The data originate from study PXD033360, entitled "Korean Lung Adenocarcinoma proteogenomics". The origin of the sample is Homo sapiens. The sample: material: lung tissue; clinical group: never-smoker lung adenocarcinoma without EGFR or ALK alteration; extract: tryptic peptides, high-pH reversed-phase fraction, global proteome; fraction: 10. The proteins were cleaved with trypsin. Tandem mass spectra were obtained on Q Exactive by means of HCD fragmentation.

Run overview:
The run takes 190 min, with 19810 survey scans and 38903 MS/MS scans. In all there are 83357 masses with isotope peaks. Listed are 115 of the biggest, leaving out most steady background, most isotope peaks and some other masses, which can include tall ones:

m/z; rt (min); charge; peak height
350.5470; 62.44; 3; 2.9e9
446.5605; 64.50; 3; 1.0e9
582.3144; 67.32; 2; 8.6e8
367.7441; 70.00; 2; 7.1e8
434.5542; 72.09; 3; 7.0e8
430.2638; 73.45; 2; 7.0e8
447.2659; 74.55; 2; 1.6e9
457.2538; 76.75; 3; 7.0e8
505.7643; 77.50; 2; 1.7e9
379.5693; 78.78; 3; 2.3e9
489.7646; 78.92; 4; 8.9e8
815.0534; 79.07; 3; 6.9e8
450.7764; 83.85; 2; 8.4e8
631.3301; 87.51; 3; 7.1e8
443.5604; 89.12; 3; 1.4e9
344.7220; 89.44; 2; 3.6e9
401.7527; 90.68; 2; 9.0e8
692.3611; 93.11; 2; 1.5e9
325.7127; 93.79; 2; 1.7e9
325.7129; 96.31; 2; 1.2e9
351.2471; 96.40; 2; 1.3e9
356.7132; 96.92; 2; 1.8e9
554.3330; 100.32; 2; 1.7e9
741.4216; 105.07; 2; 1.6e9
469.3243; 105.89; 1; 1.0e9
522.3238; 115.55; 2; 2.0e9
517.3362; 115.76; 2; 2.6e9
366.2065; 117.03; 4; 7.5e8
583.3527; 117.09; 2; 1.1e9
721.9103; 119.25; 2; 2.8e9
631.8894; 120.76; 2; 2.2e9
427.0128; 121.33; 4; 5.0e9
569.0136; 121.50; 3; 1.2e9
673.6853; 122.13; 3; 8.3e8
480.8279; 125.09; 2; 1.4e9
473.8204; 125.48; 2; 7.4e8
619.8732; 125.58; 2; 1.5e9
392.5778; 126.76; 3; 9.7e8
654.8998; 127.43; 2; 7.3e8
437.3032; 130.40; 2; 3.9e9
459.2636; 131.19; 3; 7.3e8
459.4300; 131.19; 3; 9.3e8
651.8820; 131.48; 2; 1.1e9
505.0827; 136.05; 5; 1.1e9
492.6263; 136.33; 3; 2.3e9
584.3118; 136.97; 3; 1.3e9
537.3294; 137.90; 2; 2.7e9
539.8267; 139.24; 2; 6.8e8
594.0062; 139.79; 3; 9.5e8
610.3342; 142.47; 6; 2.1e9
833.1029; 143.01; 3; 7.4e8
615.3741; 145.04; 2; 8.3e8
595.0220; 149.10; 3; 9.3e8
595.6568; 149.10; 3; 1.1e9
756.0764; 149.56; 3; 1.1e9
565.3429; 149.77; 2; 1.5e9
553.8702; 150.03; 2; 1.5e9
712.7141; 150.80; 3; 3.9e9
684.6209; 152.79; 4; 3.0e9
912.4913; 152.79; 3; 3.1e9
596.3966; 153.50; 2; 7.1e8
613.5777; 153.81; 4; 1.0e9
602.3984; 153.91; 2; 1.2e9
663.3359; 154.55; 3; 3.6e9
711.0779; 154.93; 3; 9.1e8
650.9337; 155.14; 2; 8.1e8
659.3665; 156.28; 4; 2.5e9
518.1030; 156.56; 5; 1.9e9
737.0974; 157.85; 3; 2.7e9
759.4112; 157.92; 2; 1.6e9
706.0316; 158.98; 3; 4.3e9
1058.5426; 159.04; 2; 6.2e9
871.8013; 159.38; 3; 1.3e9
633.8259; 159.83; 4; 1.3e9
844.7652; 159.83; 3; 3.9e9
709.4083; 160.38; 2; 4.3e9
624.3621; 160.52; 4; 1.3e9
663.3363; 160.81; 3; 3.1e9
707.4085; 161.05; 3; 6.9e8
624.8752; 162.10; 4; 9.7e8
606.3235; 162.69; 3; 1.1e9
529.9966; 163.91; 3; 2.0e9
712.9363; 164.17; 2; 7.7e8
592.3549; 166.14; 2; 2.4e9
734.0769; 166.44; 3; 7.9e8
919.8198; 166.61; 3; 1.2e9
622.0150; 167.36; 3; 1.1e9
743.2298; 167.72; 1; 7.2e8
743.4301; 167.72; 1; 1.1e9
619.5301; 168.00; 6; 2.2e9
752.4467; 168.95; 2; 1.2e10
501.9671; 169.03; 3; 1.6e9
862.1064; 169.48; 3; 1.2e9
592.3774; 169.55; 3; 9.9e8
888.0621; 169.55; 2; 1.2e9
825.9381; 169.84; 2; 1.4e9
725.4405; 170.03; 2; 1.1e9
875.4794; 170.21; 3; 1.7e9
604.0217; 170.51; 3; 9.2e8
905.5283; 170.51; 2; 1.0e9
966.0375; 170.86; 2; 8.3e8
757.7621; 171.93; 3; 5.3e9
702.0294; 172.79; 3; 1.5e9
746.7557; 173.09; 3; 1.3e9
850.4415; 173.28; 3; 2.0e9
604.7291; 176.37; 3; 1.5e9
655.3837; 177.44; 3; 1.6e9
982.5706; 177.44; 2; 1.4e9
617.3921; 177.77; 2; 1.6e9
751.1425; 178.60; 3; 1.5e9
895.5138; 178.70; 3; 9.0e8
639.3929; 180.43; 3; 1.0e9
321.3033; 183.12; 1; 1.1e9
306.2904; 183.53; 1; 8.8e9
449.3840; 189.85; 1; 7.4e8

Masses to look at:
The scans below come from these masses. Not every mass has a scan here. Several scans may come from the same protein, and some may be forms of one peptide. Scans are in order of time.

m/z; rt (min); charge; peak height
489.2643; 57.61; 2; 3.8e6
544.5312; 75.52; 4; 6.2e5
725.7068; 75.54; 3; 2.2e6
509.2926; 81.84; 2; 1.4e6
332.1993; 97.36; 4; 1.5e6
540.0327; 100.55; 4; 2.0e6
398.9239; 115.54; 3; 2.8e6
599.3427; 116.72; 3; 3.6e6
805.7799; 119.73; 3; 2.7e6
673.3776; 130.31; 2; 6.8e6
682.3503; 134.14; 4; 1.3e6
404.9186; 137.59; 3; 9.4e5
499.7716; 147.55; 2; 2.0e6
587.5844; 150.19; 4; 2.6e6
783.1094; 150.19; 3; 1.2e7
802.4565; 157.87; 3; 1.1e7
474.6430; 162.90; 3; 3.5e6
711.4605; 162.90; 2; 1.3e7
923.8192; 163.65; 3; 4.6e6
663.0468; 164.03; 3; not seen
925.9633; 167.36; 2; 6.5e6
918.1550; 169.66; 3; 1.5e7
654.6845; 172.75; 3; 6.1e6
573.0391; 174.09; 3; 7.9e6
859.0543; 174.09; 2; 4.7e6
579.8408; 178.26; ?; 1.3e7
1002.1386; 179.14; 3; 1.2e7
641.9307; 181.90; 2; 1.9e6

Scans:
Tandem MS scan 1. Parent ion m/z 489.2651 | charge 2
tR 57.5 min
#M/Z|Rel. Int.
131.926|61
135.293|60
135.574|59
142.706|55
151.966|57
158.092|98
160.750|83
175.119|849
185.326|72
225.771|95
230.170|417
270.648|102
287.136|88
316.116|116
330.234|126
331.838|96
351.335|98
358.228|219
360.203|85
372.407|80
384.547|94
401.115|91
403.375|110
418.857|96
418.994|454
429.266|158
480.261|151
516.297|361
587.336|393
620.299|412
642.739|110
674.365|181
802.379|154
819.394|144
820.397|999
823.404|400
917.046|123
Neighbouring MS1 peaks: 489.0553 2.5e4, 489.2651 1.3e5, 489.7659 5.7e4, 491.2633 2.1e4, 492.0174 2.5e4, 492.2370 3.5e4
Fragment ions: y1 (175.119); y6 (620.299); b1 (358.228); b2 (429.266); b3 (516.297); b4 (587.336); b5 (674.365); y1-NH3 (158.092); y2-NH3 (287.136); a1 (330.234); parent-H2O++ (480.261); tag ion (230.170)
First choice: (tmt)-QASASER
Probability: 0.98
Close rivals: none

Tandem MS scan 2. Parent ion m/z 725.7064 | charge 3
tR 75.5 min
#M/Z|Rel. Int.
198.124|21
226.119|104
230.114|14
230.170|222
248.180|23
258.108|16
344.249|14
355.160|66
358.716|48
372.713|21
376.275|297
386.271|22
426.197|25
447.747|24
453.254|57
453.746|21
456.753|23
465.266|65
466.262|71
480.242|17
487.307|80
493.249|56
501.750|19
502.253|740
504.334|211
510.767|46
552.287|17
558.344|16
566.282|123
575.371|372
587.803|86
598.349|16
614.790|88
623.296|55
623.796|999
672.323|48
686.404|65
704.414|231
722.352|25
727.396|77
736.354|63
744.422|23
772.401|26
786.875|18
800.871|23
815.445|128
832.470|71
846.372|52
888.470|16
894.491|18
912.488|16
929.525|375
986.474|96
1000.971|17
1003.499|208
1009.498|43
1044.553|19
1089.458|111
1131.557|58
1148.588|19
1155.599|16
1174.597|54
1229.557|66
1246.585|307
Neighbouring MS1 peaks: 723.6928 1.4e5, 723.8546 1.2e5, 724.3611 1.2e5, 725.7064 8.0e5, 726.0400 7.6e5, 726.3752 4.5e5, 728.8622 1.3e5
Fragment ions: y1 (376.275); y2 (504.334); y3 (575.371); y4 (704.414); y5 (832.470); y6 (929.525); y6++ (465.266); y7 (1044.553); b1 (386.271); b4 (744.422); b4++ (372.713); b6 (888.470); b7 (1003.499); b7++ (502.253); b8 (1131.557); b8++ (566.282); b9 (1246.585); b9++ (623.796); b10++ (672.323); b11++ (736.354); b12++ (800.871); y2-NH3 (487.307); y3-NH3 (558.344); y4-H2O (686.404); y5-NH3 (815.445); y6-NH3++ (456.753); b3-NH3 (598.349); b4-NH3 (727.396); b7-NH3 (986.474); b7-H2O++ (493.249); b9-NH3 (1229.557); b9-H2O++ (614.790); PQ-CO internal (198.124); PQ internal (226.119); TQ internal (230.114); QE internal (258.108); PQE internal (355.160); PQEA internal (426.197); tag ion (230.170)
First choice: (tmt)-RTQESGDQDPQEAQK(tmt)
Probability: 0.99
Close rivals: none

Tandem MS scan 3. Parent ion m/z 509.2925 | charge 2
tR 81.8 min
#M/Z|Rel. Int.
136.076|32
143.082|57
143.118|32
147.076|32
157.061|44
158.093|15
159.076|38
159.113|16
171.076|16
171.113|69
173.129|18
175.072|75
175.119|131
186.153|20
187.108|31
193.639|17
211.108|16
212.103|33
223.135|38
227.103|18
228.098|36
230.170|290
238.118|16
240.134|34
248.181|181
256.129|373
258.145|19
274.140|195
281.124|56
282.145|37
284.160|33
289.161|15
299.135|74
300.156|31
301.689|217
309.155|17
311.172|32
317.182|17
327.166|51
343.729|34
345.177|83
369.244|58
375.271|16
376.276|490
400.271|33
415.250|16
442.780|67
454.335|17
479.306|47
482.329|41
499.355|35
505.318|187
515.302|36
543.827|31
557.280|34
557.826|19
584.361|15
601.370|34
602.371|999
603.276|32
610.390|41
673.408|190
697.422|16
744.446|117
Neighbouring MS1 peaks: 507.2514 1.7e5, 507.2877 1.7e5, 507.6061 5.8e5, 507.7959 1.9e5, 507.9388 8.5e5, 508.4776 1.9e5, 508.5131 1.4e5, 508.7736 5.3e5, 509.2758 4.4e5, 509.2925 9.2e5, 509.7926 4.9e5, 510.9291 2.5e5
Fragment ions: y1 (376.276); y2 (505.318); y3 (602.371); y4 (673.408); y5 (744.446); b2 (175.072); b3 (274.140); b4 (345.177); y3-H2O (584.361); b2-H2O (157.061); b3-H2O (256.129); b4-H2O (327.166); a2 (147.076); a4 (317.182); AA internal (143.082); VA-CO internal (143.118); SV-CO internal (159.113); VA internal (171.113); SV internal (187.108); PE internal (227.103); AAP internal (240.134); SVA internal (258.145); tag ion (230.170)
First choice: SSVAAPEK(tmt)
Probability: 0.99
Close rivals: none

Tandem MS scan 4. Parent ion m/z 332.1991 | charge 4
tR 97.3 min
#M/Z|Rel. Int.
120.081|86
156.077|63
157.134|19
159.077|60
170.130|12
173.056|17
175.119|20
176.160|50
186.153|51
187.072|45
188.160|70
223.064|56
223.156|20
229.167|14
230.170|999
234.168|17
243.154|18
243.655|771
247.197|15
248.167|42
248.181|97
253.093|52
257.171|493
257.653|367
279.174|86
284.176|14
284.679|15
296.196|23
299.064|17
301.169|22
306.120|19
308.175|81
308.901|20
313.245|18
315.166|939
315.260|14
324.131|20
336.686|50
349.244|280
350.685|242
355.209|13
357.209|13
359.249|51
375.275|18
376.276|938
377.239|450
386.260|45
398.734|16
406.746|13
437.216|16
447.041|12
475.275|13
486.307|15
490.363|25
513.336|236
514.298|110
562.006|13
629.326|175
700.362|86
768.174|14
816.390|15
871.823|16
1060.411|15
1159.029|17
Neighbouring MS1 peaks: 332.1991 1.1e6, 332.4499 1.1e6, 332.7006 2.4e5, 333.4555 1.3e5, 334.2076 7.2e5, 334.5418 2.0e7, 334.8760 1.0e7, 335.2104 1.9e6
Fragment ions: y1 (376.276); y2 (513.336); y2++ (257.171); y4++++ (175.119); y5++ (406.746); y6++ (475.275); b1 (377.239); b2 (514.298); b2++ (257.653); b3 (629.326); b3++ (315.166); b4 (700.362); b4++ (350.685); y1-NH3 (359.249); a1 (349.244); a2 (486.307); DA-CO internal (159.077); DA internal (187.072); HD internal (253.093); HDA internal (324.131); HDAL internal (437.216); immonium F (120.081); tag ion (230.170)
First choice: (tmt)-FHDALHK(tmt)
Probability: 0.99
Close rivals: none

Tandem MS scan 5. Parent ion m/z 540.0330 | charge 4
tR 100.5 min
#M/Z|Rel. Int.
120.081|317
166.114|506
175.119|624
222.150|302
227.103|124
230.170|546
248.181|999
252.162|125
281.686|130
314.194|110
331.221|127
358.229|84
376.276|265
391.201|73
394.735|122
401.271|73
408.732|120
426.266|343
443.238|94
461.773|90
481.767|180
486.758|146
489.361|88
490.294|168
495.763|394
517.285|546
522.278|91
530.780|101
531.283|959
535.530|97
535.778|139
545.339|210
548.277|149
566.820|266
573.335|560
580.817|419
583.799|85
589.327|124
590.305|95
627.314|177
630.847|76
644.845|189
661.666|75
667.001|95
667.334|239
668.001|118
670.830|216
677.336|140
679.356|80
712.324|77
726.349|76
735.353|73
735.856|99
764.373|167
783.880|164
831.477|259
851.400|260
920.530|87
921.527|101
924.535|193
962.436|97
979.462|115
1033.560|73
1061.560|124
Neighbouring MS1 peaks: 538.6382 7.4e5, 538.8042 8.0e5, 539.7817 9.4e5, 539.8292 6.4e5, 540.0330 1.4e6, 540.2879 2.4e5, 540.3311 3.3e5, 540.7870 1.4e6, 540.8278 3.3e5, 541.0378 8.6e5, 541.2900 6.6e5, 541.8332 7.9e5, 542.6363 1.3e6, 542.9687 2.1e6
Fragment ions: y1 (175.119); y2 (331.221); y2++ (166.114); y6++ (391.201); y9++ (548.277); y10++ (583.799); y11++ (627.314); y12++ (670.830); y13++ (735.353); y14++ (783.880); b2++ (222.150); b5++ (408.732); b7++ (495.763); b8 (1061.560); b8++ (531.283); b9++ (580.817); b10++ (644.845); y2-NH3 (314.194); y3-NH3 (443.238); y4-NH3 (590.305); y5-NH3 (677.336); y6-NH3 (764.373); y7-NH3 (851.400); y8-NH3 (979.462); y13-H2O++ (726.349); b2-NH3 (426.266); b3-NH3 (573.335); b7-H2O++ (486.758); b8-H2O++ (522.278); b11-H2O++ (679.356); a8 (1033.560); parent-NH3++++ (535.530); PE internal (227.103); immonium F (120.081); tag ion (230.170); parent-NH3++++ isotope (535.778); y13++ isotope (735.856)
First choice: (tmt)-GRFPESSAVQSSSFERR at M+1
Probability: 0.99
Close rivals: none

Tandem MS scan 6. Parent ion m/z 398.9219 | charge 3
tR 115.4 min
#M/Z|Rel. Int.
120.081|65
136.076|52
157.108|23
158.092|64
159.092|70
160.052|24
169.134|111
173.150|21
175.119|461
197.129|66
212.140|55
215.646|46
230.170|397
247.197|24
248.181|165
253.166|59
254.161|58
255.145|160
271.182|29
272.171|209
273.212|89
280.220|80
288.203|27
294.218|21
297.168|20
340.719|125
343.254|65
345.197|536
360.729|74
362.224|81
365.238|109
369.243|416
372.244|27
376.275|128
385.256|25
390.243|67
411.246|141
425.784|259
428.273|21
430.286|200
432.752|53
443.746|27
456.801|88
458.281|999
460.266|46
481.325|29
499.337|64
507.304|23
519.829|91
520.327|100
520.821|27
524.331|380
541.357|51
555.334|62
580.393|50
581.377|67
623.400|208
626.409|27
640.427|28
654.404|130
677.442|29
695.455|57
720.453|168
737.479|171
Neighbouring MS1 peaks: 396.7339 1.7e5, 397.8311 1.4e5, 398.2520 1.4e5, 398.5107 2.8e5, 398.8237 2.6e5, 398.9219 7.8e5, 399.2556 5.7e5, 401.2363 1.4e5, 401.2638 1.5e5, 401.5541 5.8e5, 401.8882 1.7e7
Fragment ions: y1 (175.119); y2 (272.171); y3 (428.273); y4 (541.357); y4++ (271.182); y5 (640.427); y6 (737.479); y6++ (369.243); y7++ (425.784); b1 (345.197); b2 (458.281); b3 (555.334); b4 (654.404); y1-H2O (157.108); y1-NH3 (158.092); y2-H2O (254.161); y2-NH3 (255.145); y3-NH3 (411.246); y4-NH3 (524.331); y5-NH3 (623.400); y6-NH3 (720.453); y6-NH3++ (360.729); a2 (430.286); a4 (626.409); PV-CO internal (169.134); PV internal (197.129); tag ion (230.170)
First choice: (tmt)-DIPVLRPR
Probability: 0.99
Close rivals: none

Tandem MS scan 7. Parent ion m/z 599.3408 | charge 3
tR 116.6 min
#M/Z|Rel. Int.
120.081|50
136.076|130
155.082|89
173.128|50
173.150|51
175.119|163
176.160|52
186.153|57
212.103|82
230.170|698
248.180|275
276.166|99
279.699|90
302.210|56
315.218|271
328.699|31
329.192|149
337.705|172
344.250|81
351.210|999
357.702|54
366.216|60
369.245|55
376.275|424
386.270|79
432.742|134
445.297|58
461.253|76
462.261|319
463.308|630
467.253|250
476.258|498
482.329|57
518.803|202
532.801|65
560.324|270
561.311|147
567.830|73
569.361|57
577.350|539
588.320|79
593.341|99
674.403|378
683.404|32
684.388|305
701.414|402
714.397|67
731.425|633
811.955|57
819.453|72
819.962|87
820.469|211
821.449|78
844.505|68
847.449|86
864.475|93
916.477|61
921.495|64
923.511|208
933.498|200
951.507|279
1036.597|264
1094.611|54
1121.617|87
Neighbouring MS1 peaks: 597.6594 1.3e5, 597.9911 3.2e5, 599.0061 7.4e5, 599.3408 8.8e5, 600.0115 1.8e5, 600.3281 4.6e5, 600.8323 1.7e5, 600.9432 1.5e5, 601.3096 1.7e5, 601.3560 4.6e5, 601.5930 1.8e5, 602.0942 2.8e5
Fragment ions: y1 (376.275); y2 (463.308); y3 (577.350); y4 (674.403); y4++ (337.705); y5 (731.425); y5++ (366.216); y6 (844.505); y8 (1094.611); b1 (386.270); b4 (701.414); b4++ (351.210); b5 (864.475); b5++ (432.742); b6 (951.507); b6++ (476.258); b7++ (532.801); b8 (1121.617); b8++ (561.311); y2-H2O (445.297); y3-NH3 (560.324); y4-H2O++ (328.699); y4-NH3++ (329.192); y5-NH3 (714.397); y5-NH3++ (357.702); b2-NH3 (482.329); b3-NH3 (569.361); b4-H2O (683.404); b4-NH3 (684.388); b5-NH3 (847.449); b6-H2O (933.498); b6-H2O++ (467.253); a6 (923.511); GP internal (155.082); PN internal (212.103); immonium Y (136.076); tag ion (230.170)
First choice: (tmt)-RLSDYSIGPNSK(tmt) at M+1
Probability: 0.99
Close rivals: none

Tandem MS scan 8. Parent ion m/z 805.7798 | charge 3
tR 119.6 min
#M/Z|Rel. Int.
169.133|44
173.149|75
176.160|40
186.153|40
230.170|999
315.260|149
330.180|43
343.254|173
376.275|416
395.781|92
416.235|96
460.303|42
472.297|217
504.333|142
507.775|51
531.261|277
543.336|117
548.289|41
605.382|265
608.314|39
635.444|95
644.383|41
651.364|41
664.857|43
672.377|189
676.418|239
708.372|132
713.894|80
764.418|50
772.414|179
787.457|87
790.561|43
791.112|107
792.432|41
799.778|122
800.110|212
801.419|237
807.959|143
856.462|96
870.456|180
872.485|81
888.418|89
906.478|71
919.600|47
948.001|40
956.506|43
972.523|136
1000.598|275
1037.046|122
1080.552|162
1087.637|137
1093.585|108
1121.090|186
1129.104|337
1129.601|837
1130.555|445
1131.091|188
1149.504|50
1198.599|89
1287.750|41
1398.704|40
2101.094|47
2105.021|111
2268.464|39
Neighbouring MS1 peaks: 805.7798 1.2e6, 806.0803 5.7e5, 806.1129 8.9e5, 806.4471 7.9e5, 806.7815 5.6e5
Fragment ions: y1 (376.275); y2 (504.333); y3 (605.382); y4 (676.418); y7 (1000.598); y8 (1087.637); y10 (1287.750); y10++ (644.383); y13++ (807.959); y14++ (872.485); y16++ (972.523); y17++ (1037.046); b1 (343.254); b2 (472.297); b3 (543.336); b4 (672.377); b5 (801.419); b7++ (507.775); b9++ (608.314); b10++ (664.857); b11++ (708.372); b14++ (870.456); b16++ (956.506); y5-NH3 (787.457); b9-NH3 (1198.599); b11-NH3 (1398.704); b16-NH3++ (948.001); a1 (315.260); parent-H2O+++ (799.778); parent-NH3+++ (800.110); tag ion (230.170)
First choice: (tmt)-LEAEEGRNSLSPVQATQK(tmt)
Probability: 0.99
Close rivals: none

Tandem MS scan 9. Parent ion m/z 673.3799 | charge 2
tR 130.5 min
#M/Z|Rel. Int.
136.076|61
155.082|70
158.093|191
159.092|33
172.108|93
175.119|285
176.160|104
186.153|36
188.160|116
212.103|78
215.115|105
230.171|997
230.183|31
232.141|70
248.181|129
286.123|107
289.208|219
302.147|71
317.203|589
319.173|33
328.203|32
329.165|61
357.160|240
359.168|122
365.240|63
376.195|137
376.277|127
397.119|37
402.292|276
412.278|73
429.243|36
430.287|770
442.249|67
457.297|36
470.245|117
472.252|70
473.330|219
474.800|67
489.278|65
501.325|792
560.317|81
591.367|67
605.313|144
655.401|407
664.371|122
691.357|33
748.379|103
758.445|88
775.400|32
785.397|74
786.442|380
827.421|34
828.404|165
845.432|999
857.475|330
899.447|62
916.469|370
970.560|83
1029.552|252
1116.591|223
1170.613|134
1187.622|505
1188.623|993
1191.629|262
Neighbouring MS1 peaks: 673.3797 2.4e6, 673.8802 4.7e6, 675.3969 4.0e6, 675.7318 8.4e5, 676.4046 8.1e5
Fragment ions: y1 (175.119); y2 (232.141); y3 (319.173); y4 (376.195); y5 (489.278); y6 (560.317); y7 (691.357); y8 (748.379); y9 (845.432); y10 (916.469); y11 (1029.552); b1 (317.203); b2 (430.287); b3 (501.325); b5 (655.401); b6 (786.442); b7 (857.475); b8 (970.560); y1-NH3 (158.093); y2-NH3 (215.115); y3-NH3 (302.147); y4-NH3 (359.168); y5-NH3 (472.252); y9-H2O (827.421); y9-NH3 (828.404); y10-NH3 (899.447); b2-H2O (412.278); a1 (289.208); a2 (402.292); a3 (473.330); a6 (758.445); parent-H2O++ (664.371); PG internal (155.082); PGM internal (286.123); APGM internal (357.160); PGMAL internal (470.245); tag ion (230.171)
First choice: (tmt)-SLAPGMALGSGR
Probability: 0.90
Close rivals: none

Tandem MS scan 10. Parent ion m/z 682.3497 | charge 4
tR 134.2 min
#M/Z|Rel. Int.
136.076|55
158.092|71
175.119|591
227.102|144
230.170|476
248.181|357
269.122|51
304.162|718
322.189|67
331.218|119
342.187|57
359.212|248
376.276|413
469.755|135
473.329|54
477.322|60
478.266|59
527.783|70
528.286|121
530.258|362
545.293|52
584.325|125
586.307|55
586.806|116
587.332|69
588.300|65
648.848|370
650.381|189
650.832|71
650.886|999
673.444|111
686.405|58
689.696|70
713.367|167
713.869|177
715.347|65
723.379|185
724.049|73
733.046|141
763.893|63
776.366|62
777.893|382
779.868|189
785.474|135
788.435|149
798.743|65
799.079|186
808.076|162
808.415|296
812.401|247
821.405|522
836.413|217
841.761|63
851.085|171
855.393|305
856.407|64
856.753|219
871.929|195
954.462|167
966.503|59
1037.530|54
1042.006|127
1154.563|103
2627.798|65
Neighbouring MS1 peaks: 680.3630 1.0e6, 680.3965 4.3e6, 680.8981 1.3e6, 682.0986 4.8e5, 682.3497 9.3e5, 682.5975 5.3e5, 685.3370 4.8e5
Fragment ions: y1 (175.119); y2 (304.162); y4 (530.258); y10++ (586.307); y11++ (650.832); y12++ (715.347); y13++ (779.868); y14++ (836.413); y15++ (871.929); y18++ (1042.006); b1 (359.212); b3++ (322.189); b7++ (527.783); b8++ (584.325); b9++ (648.848); b10++ (713.367); b11++ (777.893); b12++ (821.405); b16+++ (689.696); b19+++ (808.076); b20+++ (851.085); y1-NH3 (158.092); y7-NH3 (855.393); y8-NH3 (954.462); y10-NH3 (1154.563); b4-NH3++ (342.187); b6-NH3 (966.503); b7-NH3 (1037.530); b12-H2O++ (812.401); a1 (331.218); EP internal (227.102); tag ion (230.170); b7++ isotope (528.286); y10++ isotope (586.806); b10++ isotope (713.869); b19+++ isotope (808.415)
First choice: (tmt)-EQRGPWALEEESLVGREPEER at M+1
Probability: 0.99
Close rivals: none

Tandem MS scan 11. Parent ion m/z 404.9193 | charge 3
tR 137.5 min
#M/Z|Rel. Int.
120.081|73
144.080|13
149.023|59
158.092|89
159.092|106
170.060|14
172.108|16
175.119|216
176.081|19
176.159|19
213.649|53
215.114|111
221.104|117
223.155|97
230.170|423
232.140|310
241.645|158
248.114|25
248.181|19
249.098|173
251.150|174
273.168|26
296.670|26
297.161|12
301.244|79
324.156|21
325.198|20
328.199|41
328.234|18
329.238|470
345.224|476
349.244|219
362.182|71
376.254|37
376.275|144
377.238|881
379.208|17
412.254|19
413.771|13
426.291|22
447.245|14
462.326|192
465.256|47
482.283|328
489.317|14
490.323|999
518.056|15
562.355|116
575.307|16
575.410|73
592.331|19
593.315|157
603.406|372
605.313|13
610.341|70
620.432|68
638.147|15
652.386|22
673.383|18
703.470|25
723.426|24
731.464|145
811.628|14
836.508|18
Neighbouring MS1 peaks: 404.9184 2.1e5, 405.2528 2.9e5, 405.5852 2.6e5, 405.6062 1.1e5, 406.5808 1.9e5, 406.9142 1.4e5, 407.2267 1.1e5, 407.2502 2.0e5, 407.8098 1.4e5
Fragment ions: y1 (175.119); y2 (232.140); y3 (345.224); y4 (482.283); y4++ (241.645); y5 (610.341); y6 (723.426); y7 (836.508); b1 (377.238); b2 (490.323); b3 (603.406); b4 (731.464); y1-NH3 (158.092); y2-NH3 (215.114); y3-NH3 (328.199); y4-NH3 (465.256); y5-NH3 (593.315); y5-NH3++ (297.161); a1 (349.244); a2 (462.326); a3 (575.410); a4 (703.470); HL-CO internal (223.155); HL internal (251.150); LQH internal (379.208); immonium F (120.081); tag ion (230.170)
First choice: (tmt)-FLLQHLGR
Probability: 0.99
Close rivals: none

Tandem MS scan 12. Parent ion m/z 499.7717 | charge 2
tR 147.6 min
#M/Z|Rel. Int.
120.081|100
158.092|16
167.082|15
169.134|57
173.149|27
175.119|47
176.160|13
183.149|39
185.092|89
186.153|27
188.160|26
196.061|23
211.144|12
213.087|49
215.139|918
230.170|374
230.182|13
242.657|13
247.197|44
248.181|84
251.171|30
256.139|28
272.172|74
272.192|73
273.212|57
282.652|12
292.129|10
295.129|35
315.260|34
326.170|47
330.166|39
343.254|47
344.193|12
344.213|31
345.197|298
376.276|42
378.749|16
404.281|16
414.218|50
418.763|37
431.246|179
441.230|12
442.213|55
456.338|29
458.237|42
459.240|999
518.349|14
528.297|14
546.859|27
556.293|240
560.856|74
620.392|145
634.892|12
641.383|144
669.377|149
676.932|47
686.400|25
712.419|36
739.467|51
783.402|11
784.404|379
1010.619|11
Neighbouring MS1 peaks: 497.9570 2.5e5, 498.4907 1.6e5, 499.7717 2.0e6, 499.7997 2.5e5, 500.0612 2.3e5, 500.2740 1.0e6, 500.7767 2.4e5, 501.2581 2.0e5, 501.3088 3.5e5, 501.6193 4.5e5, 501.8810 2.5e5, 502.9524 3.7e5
Fragment ions: y2 (215.139); y3 (330.166); b1 (345.197); b2 (459.240); b3 (556.293); b4 (669.377); b5 (784.404); b2-H2O (441.230); b2-NH3 (442.213); a2 (431.246); a3 (528.297); a4 (641.383); PL-CO internal (183.149); DP-CO internal (185.092); PL internal (211.144); DP internal (213.087); PLD internal (326.170); tag ion (230.170)
First choice: (tmt)-DNPLDPV
Probability: 0.90
Close rivals: none

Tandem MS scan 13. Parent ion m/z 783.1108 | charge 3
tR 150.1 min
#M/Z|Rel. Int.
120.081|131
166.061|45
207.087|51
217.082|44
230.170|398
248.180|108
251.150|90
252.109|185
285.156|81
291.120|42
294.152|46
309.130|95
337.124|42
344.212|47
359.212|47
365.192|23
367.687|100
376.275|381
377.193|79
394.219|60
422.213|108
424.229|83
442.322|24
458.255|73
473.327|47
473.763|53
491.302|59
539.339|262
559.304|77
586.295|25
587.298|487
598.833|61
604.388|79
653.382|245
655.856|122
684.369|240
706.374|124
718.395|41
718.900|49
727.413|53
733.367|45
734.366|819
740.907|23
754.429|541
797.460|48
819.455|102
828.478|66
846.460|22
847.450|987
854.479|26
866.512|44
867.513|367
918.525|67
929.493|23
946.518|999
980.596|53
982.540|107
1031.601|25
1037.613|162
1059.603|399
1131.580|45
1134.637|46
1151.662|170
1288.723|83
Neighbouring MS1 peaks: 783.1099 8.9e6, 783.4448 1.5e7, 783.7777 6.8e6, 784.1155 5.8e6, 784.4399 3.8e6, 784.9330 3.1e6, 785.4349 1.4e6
Fragment ions: y1 (376.275); y2 (539.339); y3 (653.382); y4 (754.429); y5 (867.513); y6 (980.596); y7 (1037.613); y8 (1151.662); y9 (1288.723); b1 (344.212); b2 (458.255); b3 (587.298); b4 (734.366); b5 (847.450); b6 (946.518); b7 (1059.603); b8++ (598.833); b9++ (655.856); b10++ (684.369); b11++ (740.907); y8-NH3 (1134.637); b6-NH3 (929.493); a3 (559.304); a4 (706.374); a5 (819.455); a6 (918.525); a7 (1031.601); IH internal (251.150); HN internal (252.109); NGI internal (285.156); HNG internal (309.130); IHN internal (365.192); IHNG internal (422.213); immonium F (120.081); tag ion (230.170)
First choice: (tmt)-NNEFIVIHNGIITNYK(tmt)
Probability: 0.99
Close rivals: none

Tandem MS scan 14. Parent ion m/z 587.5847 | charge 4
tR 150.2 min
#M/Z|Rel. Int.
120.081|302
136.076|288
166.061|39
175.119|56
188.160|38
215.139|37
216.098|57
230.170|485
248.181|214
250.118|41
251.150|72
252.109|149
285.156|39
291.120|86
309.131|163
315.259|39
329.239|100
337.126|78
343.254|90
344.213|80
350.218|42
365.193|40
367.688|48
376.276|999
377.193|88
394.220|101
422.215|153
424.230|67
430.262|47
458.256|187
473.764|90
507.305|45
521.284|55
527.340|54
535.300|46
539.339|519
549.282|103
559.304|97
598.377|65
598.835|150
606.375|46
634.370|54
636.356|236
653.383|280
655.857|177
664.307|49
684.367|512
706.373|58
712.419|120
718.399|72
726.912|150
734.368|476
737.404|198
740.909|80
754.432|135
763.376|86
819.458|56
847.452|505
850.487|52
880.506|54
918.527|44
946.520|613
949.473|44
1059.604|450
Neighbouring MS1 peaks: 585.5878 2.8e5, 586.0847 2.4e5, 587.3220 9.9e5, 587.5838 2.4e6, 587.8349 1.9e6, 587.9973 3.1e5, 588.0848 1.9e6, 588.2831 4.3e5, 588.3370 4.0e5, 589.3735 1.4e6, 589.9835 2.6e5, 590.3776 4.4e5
Same neutral mass as scan 13, in a different charge state and at about the same time. Recurring here: that scan's b8++, b9++, b10++, b11++, y1, y2, y3 and y4.
Fragment ions: y1 (376.276); y2 (539.339); y3 (653.383); y4 (754.432); b1 (344.213); b2 (458.256); b4 (734.368); b5 (847.452); b6 (946.520); b7 (1059.604); b8++ (598.835); b9++ (655.857); b10++ (684.367); b11++ (740.909); y3-NH3 (636.356); y4-NH3 (737.404); y5-NH3 (850.487); a2 (430.262); a3 (559.304); a4 (706.373); a5 (819.458); a6 (918.527); IT internal (215.139); TN internal (216.098); IH internal (251.150); HN internal (252.109); NGI internal (285.156); HNG internal (309.131); VIH internal (350.218); IHN internal (365.193); IHNG internal (422.215); immonium F (120.081); immonium Y (136.076); tag ion (230.170)
First choice: (tmt)-NNEFIVIHNGIITNYK(tmt)
Probability: 0.99
Close rivals: none

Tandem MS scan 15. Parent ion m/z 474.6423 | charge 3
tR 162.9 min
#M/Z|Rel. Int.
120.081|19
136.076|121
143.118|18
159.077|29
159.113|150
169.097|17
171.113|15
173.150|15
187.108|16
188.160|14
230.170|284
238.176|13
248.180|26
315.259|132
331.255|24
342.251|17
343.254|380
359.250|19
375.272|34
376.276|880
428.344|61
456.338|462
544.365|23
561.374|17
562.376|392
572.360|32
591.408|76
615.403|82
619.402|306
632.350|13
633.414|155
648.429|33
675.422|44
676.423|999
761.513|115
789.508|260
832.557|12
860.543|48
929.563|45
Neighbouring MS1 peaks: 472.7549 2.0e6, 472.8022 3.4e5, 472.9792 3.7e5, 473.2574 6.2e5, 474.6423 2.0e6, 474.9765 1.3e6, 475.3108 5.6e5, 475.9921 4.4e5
Fragment ions: y1 (376.276); y2++ (238.176); y3 (562.376); y4 (633.414); b1 (343.254); b2 (456.338); b3 (619.402); b4 (676.423); b5 (789.508); b6 (860.543); y1-NH3 (359.250); y3-H2O (544.365); y4-H2O (615.403); b7-H2O (929.563); a1 (315.259); a2 (428.344); a3 (591.408); a4 (648.429); a5 (761.513); GL-CO internal (143.118); AS internal (159.077); SV-CO internal (159.113); SV-H2O internal (169.097); GL internal (171.113); SV internal (187.108); immonium Y (136.076); tag ion (230.170)
First choice: (tmt)-LLYGLASVK(tmt)
Probability: 0.99
Close rivals: none

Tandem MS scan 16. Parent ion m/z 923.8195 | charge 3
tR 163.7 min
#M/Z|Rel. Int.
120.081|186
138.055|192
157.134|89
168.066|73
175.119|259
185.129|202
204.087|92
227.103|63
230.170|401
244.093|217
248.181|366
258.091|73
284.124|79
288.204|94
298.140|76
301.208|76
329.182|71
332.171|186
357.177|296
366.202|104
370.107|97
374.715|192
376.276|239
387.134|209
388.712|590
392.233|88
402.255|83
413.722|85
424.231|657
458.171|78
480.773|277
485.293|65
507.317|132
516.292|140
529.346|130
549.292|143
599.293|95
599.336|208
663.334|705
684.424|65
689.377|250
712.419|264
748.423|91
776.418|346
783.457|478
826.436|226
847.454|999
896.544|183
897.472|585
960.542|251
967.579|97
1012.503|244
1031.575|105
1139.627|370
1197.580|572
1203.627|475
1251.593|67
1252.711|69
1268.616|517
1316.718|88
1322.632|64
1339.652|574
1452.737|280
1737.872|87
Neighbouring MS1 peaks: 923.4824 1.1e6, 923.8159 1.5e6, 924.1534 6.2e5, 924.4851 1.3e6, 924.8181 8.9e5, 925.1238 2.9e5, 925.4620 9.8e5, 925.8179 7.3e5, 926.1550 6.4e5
Fragment ions: y1 (175.119); y2 (288.204); y4 (529.346); y5 (689.377); y6 (826.436); y6++ (413.722); y7 (897.472); y8 (1012.503); y10 (1197.580); y10++ (599.293); y11 (1268.616); y12 (1339.652); y13 (1452.737); y16 (1737.872); b1 (301.208); b2 (402.255); b3 (549.292); b4 (663.334); b5 (776.418); b6 (847.454); b7 (960.542); b8 (1031.575); b10 (1203.627); b11 (1316.718); y11-NH3 (1251.593); y12-NH3 (1322.632); b3-CH4SO (485.293); b4-CH4SO (599.336); b5-CH4SO (712.419); b6-CH4SO (783.457); b7-CH4SO (896.544); b8-CH4SO (967.579); b10-CH4SO (1139.627); b11-CH4SO (1252.711); a5 (748.423); LA-CO internal (157.134); LA internal (185.129); QD internal (244.093); LAGD internal (357.177); tag ion (230.170)
First choice: (tmt)-ATM(ox)NLALAGDILAAGQDAHC(cam)QLLR at M+1
Probability: 0.99
Close rivals: none

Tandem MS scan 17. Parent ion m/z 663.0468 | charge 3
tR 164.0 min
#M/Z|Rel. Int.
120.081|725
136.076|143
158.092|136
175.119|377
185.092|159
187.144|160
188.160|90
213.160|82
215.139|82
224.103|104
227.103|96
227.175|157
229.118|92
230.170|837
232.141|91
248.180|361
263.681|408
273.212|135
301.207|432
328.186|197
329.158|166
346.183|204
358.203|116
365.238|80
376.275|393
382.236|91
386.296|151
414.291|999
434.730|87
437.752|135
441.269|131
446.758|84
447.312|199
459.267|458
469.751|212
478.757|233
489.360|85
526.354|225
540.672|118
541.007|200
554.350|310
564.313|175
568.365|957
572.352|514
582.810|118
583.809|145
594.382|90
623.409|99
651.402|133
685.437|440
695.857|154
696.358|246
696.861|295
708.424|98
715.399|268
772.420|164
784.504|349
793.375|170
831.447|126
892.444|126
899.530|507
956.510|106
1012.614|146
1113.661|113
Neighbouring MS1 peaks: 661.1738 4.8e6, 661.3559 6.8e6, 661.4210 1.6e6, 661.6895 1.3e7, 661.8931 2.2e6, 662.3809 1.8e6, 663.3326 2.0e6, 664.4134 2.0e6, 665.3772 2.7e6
Fragment ions: y1 (175.119); y2 (232.141); y3 (346.183); y4 (459.267); y5 (572.352); y6 (685.437); y7 (784.504); y8 (899.530); y9 (1012.614); y10 (1113.661); b1 (301.207); b2 (414.291); b4 (568.365); b5 (715.399); b6 (772.420); y1-NH3 (158.092); y3-NH3 (329.158); b5-CH4SO (651.402); b6-CH4SO (708.424); b8-H2O (956.510); a1 (273.212); a2 (386.296); TI-CO internal (187.144); VI internal (213.160); TI internal (215.139); IL internal (227.175); ID internal (229.118); IDV internal (328.186); IDVI internal (441.269); tag ion (230.170)
First choice: (tmt)-ALPGM(ox)GTTIDVILINGR at M+1
Probability: 0.95
Close rivals: none

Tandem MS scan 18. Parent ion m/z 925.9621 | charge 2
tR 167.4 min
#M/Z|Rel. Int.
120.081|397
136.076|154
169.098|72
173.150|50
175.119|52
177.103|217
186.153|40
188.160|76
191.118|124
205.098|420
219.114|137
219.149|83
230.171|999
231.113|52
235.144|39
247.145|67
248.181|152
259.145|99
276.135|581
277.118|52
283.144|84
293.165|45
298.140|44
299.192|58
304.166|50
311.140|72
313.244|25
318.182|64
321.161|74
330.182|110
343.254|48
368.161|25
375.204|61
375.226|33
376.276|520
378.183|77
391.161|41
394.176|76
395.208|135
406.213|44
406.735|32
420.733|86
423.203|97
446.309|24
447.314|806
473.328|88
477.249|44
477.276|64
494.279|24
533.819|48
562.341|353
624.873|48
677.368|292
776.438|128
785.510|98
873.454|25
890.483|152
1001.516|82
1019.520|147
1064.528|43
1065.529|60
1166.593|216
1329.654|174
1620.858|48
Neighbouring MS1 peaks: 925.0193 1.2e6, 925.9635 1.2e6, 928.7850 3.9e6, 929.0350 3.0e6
Fragment ions: y1 (376.276); y2 (447.314); y3 (562.341); y4 (677.368); y5 (776.438); y6 (890.483); y7 (1019.520); y8 (1166.593); y9 (1329.654); b2 (205.098); b3 (276.135); b4 (423.203); y6-NH3 (873.454); y7-H2O (1001.516); a2 (177.103); a4 (395.208); FA-CO internal (191.118); FA internal (219.114); FV-CO internal (219.149); FV internal (247.145); FE internal (277.118); YF-CO internal (283.144); YF internal (311.140); AFV internal (318.182); FEN internal (391.161); immonium F (120.081); immonium Y (136.076); tag ion (230.171)
First choice: GFAFVYFENVDDAK(tmt)
Probability: 0.99
Close rivals: none

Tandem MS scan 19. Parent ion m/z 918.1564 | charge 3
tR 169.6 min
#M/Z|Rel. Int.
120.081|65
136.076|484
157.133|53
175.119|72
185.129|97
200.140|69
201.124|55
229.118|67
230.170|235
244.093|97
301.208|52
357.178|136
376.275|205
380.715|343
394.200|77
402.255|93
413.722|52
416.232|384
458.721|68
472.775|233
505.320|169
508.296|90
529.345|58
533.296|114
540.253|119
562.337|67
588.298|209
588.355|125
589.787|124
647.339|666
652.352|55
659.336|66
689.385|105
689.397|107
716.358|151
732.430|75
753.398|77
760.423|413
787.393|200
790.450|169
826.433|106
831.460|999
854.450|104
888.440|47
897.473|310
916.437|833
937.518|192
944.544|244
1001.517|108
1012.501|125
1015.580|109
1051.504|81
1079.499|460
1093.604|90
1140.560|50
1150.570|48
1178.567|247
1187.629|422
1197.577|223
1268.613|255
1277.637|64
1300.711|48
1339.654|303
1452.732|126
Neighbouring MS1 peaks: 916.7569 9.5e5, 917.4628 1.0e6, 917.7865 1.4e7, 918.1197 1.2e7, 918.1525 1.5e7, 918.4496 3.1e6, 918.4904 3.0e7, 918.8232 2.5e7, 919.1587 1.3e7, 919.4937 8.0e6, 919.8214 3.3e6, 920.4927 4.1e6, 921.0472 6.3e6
Fragment ions: y1 (175.119); y4 (529.345); y6 (826.433); y6++ (413.722); y7 (897.473); y8 (1012.501); y9 (1140.560); y10 (1197.577); y11 (1268.613); y12 (1339.654); y13 (1452.732); b1 (301.208); b2 (402.255); b3 (533.296); b4 (647.339); b5 (760.423); b6 (831.460); b7 (944.544); b8 (1015.580); b10 (1187.629); b11 (1300.711); a5 (732.430); LA-CO internal (157.133); LA internal (185.129); DI-CO internal (201.124); DI internal (229.118); QD internal (244.093); LAGD internal (357.178); tag ion (230.170)
First choice: (tmt)-ATMNLALAGDILAAGQDAHC(cam)QLLR
Probability: 0.99
Close rivals: none

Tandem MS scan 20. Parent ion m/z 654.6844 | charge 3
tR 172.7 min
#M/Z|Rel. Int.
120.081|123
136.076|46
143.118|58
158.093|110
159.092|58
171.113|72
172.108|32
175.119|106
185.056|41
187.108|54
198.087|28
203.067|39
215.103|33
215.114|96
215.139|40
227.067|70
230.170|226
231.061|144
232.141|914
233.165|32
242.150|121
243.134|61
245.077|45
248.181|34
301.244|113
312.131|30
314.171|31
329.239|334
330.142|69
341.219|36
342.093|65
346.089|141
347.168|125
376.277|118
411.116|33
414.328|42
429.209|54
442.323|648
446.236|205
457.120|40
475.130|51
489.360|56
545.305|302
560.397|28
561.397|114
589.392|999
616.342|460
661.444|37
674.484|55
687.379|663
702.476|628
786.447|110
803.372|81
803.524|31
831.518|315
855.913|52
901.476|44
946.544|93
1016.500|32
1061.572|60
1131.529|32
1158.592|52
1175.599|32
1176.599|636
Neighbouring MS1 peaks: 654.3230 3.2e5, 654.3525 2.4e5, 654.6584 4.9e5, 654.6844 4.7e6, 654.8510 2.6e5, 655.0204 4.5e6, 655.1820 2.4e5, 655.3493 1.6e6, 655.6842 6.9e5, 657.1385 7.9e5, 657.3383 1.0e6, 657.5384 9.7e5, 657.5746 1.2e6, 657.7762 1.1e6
Fragment ions: y1 (175.119); y2 (232.141); y3 (347.168); y4 (446.236); y5 (545.305); y6 (616.342); y7 (687.379); y8 (786.447); y9 (901.476); y10 (1016.500); y11 (1131.529); b1 (329.239); b2 (442.323); b3 (589.392); b4 (702.476); b5 (831.518); b6 (946.544); b7 (1061.572); b8 (1176.599); y1-NH3 (158.093); y2-NH3 (215.114); y3-NH3 (330.142); y4-NH3 (429.209); b8-H2O (1158.592); a1 (301.244); a2 (414.328); a3 (561.397); a4 (674.484); a5 (803.524); VA-CO internal (143.118); VA internal (171.113); DV-CO internal (187.108); DD-CO internal (203.067); DV internal (215.103); LE-CO internal (215.139); ED-H2O internal (227.067); DD internal (231.061); VAA internal (242.150); LE internal (243.134); ED internal (245.077); VVD internal (314.171); VAAV internal (341.219); DDD internal (346.089); EDDD internal (475.130); immonium F (120.081); tag ion (230.170)
First choice: (tmt)-VIFLEDDDVAAVVDGR
Probability: 0.99
Close rivals: none

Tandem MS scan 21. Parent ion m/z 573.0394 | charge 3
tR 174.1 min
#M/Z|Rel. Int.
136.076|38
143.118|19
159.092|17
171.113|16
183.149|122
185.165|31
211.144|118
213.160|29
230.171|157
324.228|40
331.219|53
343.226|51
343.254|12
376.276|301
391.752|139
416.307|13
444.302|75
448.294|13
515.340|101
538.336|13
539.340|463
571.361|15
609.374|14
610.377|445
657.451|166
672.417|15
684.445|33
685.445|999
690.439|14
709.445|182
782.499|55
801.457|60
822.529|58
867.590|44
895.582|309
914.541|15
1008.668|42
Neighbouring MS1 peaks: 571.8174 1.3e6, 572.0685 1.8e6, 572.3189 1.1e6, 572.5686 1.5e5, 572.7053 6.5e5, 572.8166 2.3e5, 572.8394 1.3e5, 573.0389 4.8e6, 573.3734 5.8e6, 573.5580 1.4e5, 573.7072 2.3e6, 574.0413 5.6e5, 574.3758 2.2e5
Fragment ions: y1 (376.276); y2 (539.340); y3 (610.377); y4 (709.445); y5 (822.529); b1 (331.219); b2 (444.302); b3 (515.340); b5 (685.445); b6 (782.499); b7 (895.582); b8 (1008.668); a2 (416.307); a5 (657.451); a7 (867.590); GL-CO internal (143.118); GL internal (171.113); LP-CO internal (183.149); LV-CO internal (185.165); LP internal (211.144); LV internal (213.160); LPL internal (324.228); immonium Y (136.076); tag ion (230.171)
First choice: (tmt)-TLAGLPLLVAYK(tmt)
Probability: 0.99
Close rivals: none

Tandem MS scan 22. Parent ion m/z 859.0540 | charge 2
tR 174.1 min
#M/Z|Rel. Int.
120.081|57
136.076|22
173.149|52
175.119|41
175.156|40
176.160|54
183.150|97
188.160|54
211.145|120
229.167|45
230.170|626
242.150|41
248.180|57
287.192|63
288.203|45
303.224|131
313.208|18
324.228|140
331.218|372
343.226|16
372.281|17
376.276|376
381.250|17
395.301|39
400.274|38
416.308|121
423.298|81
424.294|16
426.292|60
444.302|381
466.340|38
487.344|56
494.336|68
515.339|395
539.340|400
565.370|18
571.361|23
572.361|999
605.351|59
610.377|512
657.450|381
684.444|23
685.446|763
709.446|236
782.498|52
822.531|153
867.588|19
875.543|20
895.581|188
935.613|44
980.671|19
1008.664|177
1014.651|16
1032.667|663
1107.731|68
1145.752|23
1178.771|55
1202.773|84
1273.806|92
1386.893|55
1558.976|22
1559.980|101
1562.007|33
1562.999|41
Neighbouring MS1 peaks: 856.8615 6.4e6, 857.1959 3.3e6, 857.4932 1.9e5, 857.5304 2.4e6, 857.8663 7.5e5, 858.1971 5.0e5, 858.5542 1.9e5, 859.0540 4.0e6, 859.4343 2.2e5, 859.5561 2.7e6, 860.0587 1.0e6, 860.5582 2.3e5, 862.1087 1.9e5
The same neutral mass as scan 21, in a different charge state and at about the same time. Shared peaks include scan 21's b6, b7, b8, y1, y2, y3, y4 and y5.
Fragment ions: y1 (376.276); y2 (539.340); y3 (610.377); y4 (709.446); y5 (822.531); y6 (935.613); y7 (1032.667); y8 (1145.752); y9 (1202.773); y10 (1273.806); y11 (1386.893); b1 (331.218); b2 (444.302); b3 (515.339); b4 (572.361); b5 (685.446); b6 (782.498); b7 (895.581); b8 (1008.664); b9 (1107.731); b10 (1178.771); b2-H2O (426.292); a1 (303.224); a2 (416.308); a3 (487.344); a5 (657.450); a7 (867.588); a8 (980.671); LP-CO internal (183.150); LP internal (211.145); LAG internal (242.150); LPL internal (324.228); GLPL internal (381.250); PLLV internal (423.298); PLLVA internal (494.336); immonium Y (136.076); tag ion (230.170)
First choice: (tmt)-TLAGLPLLVAYK(tmt)
Probability: 0.99
Close rivals: none

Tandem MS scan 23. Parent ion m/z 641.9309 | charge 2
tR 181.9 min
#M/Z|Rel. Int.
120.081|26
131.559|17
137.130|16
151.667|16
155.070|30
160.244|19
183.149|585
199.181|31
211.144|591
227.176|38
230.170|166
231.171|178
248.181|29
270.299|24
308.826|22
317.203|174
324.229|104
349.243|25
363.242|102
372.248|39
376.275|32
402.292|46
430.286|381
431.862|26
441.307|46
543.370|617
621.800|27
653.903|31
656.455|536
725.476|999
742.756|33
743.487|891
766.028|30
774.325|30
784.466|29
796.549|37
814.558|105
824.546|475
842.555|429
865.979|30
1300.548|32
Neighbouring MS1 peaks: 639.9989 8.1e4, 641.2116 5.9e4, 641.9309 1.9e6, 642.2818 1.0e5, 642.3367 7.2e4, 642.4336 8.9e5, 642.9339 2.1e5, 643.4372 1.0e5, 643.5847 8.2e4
Fragment ions: y2 (231.171); y4 (441.307); b1 (317.203); b2 (430.286); b3 (543.370); b4 (656.455); b5 (743.487); b6 (842.555); b5-H2O (725.476); b6-H2O (824.546); a2 (402.292); a6 (814.558); PL-CO internal (183.149); IL-CO internal (199.181); PL internal (211.144); IL internal (227.176); PLL internal (324.229); tag ion (230.170)
First choice: (tmt)-SILLSVPLLV
Probability: 0.99
Close rivals: none

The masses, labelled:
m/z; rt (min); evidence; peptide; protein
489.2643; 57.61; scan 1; (tmt)-QASASER; LAD1
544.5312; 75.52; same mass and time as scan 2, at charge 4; (tmt)-RTQESGDQDPQEAQK(tmt); LAD1
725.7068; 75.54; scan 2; (tmt)-RTQESGDQDPQEAQK(tmt); LAD1
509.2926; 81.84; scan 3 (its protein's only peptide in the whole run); SSVAAPEK(tmt); SCAF11 (rests on one peptide)
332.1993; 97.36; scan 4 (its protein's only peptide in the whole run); (tmt)-FHDALHK(tmt); LIG4 (rests on one peptide)
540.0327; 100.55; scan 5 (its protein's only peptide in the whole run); (tmt)-GRFPESSAVQSSSFERR at M+1; SLTM (rests on one peptide)
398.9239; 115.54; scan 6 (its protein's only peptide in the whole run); (tmt)-DIPVLRPR; MRM1 (rests on one peptide)
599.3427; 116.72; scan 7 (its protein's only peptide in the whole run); (tmt)-RLSDYSIGPNSK(tmt) at M+1; UBL4A (rests on one peptide)
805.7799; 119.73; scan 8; (tmt)-LEAEEGRNSLSPVQATQK(tmt); LAD1
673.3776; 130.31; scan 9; (tmt)-SLAPGMALGSGR; LAD1
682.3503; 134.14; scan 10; (tmt)-EQRGPWALEEESLVGREPEER at M+1; LAD1
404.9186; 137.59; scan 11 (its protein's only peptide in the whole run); (tmt)-FLLQHLGR; PIK3R2 (rests on one peptide)
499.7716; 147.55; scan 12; (tmt)-DNPLDPV; LRRC59
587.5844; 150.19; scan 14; (tmt)-NNEFIVIHNGIITNYK(tmt); GFPT1
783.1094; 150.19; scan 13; (tmt)-NNEFIVIHNGIITNYK(tmt); GFPT1
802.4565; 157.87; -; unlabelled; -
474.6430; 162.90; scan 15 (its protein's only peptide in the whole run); (tmt)-LLYGLASVK(tmt); ENPEP (rests on one peptide)
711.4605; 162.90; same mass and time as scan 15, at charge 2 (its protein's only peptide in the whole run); (tmt)-LLYGLASVK(tmt); ENPEP (rests on one peptide)
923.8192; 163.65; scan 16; (tmt)-ATM(ox)NLALAGDILAAGQDAHC(cam)QLLR at M+1; PREB
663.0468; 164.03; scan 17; (tmt)-ALPGM(ox)GTTIDVILINGR at M+1; EIF5B
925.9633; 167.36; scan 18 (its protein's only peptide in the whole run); GFAFVYFENVDDAK(tmt); TRA2B (rests on one peptide)
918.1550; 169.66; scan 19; (tmt)-ATMNLALAGDILAAGQDAHC(cam)QLLR; PREB
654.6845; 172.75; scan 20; (tmt)-VIFLEDDDVAAVVDGR; GFPT1
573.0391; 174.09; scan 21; (tmt)-TLAGLPLLVAYK(tmt); EIF5B
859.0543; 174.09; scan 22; (tmt)-TLAGLPLLVAYK(tmt); EIF5B
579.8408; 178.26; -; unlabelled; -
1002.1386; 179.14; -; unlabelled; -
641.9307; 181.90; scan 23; (tmt)-SILLSVPLLV; COPA

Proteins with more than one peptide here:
- Scans 1, 2, 8, 9 and 10: 5 peptides of Ladinin-1 (LAD1, O00515). These scans cover residues 55-61, 113-130, 149-169, 242-253 and 481-495 of its 517 residues.
- Scans 13, 14 and 20: 2 peptides of Glutamine--fructose-6-phosphate aminotransferase [isomerizing] 1 (GFPT1, Q06210). These scans cover residues 115-130 and 291-306 of its 699 residues.
- Scans 17, 21 and 22: 2 peptides of Eukaryotic translation initiation factor 5B (EIF5B, O60841). These scans cover residues 865-881 and 941-952 of its 1220 residues.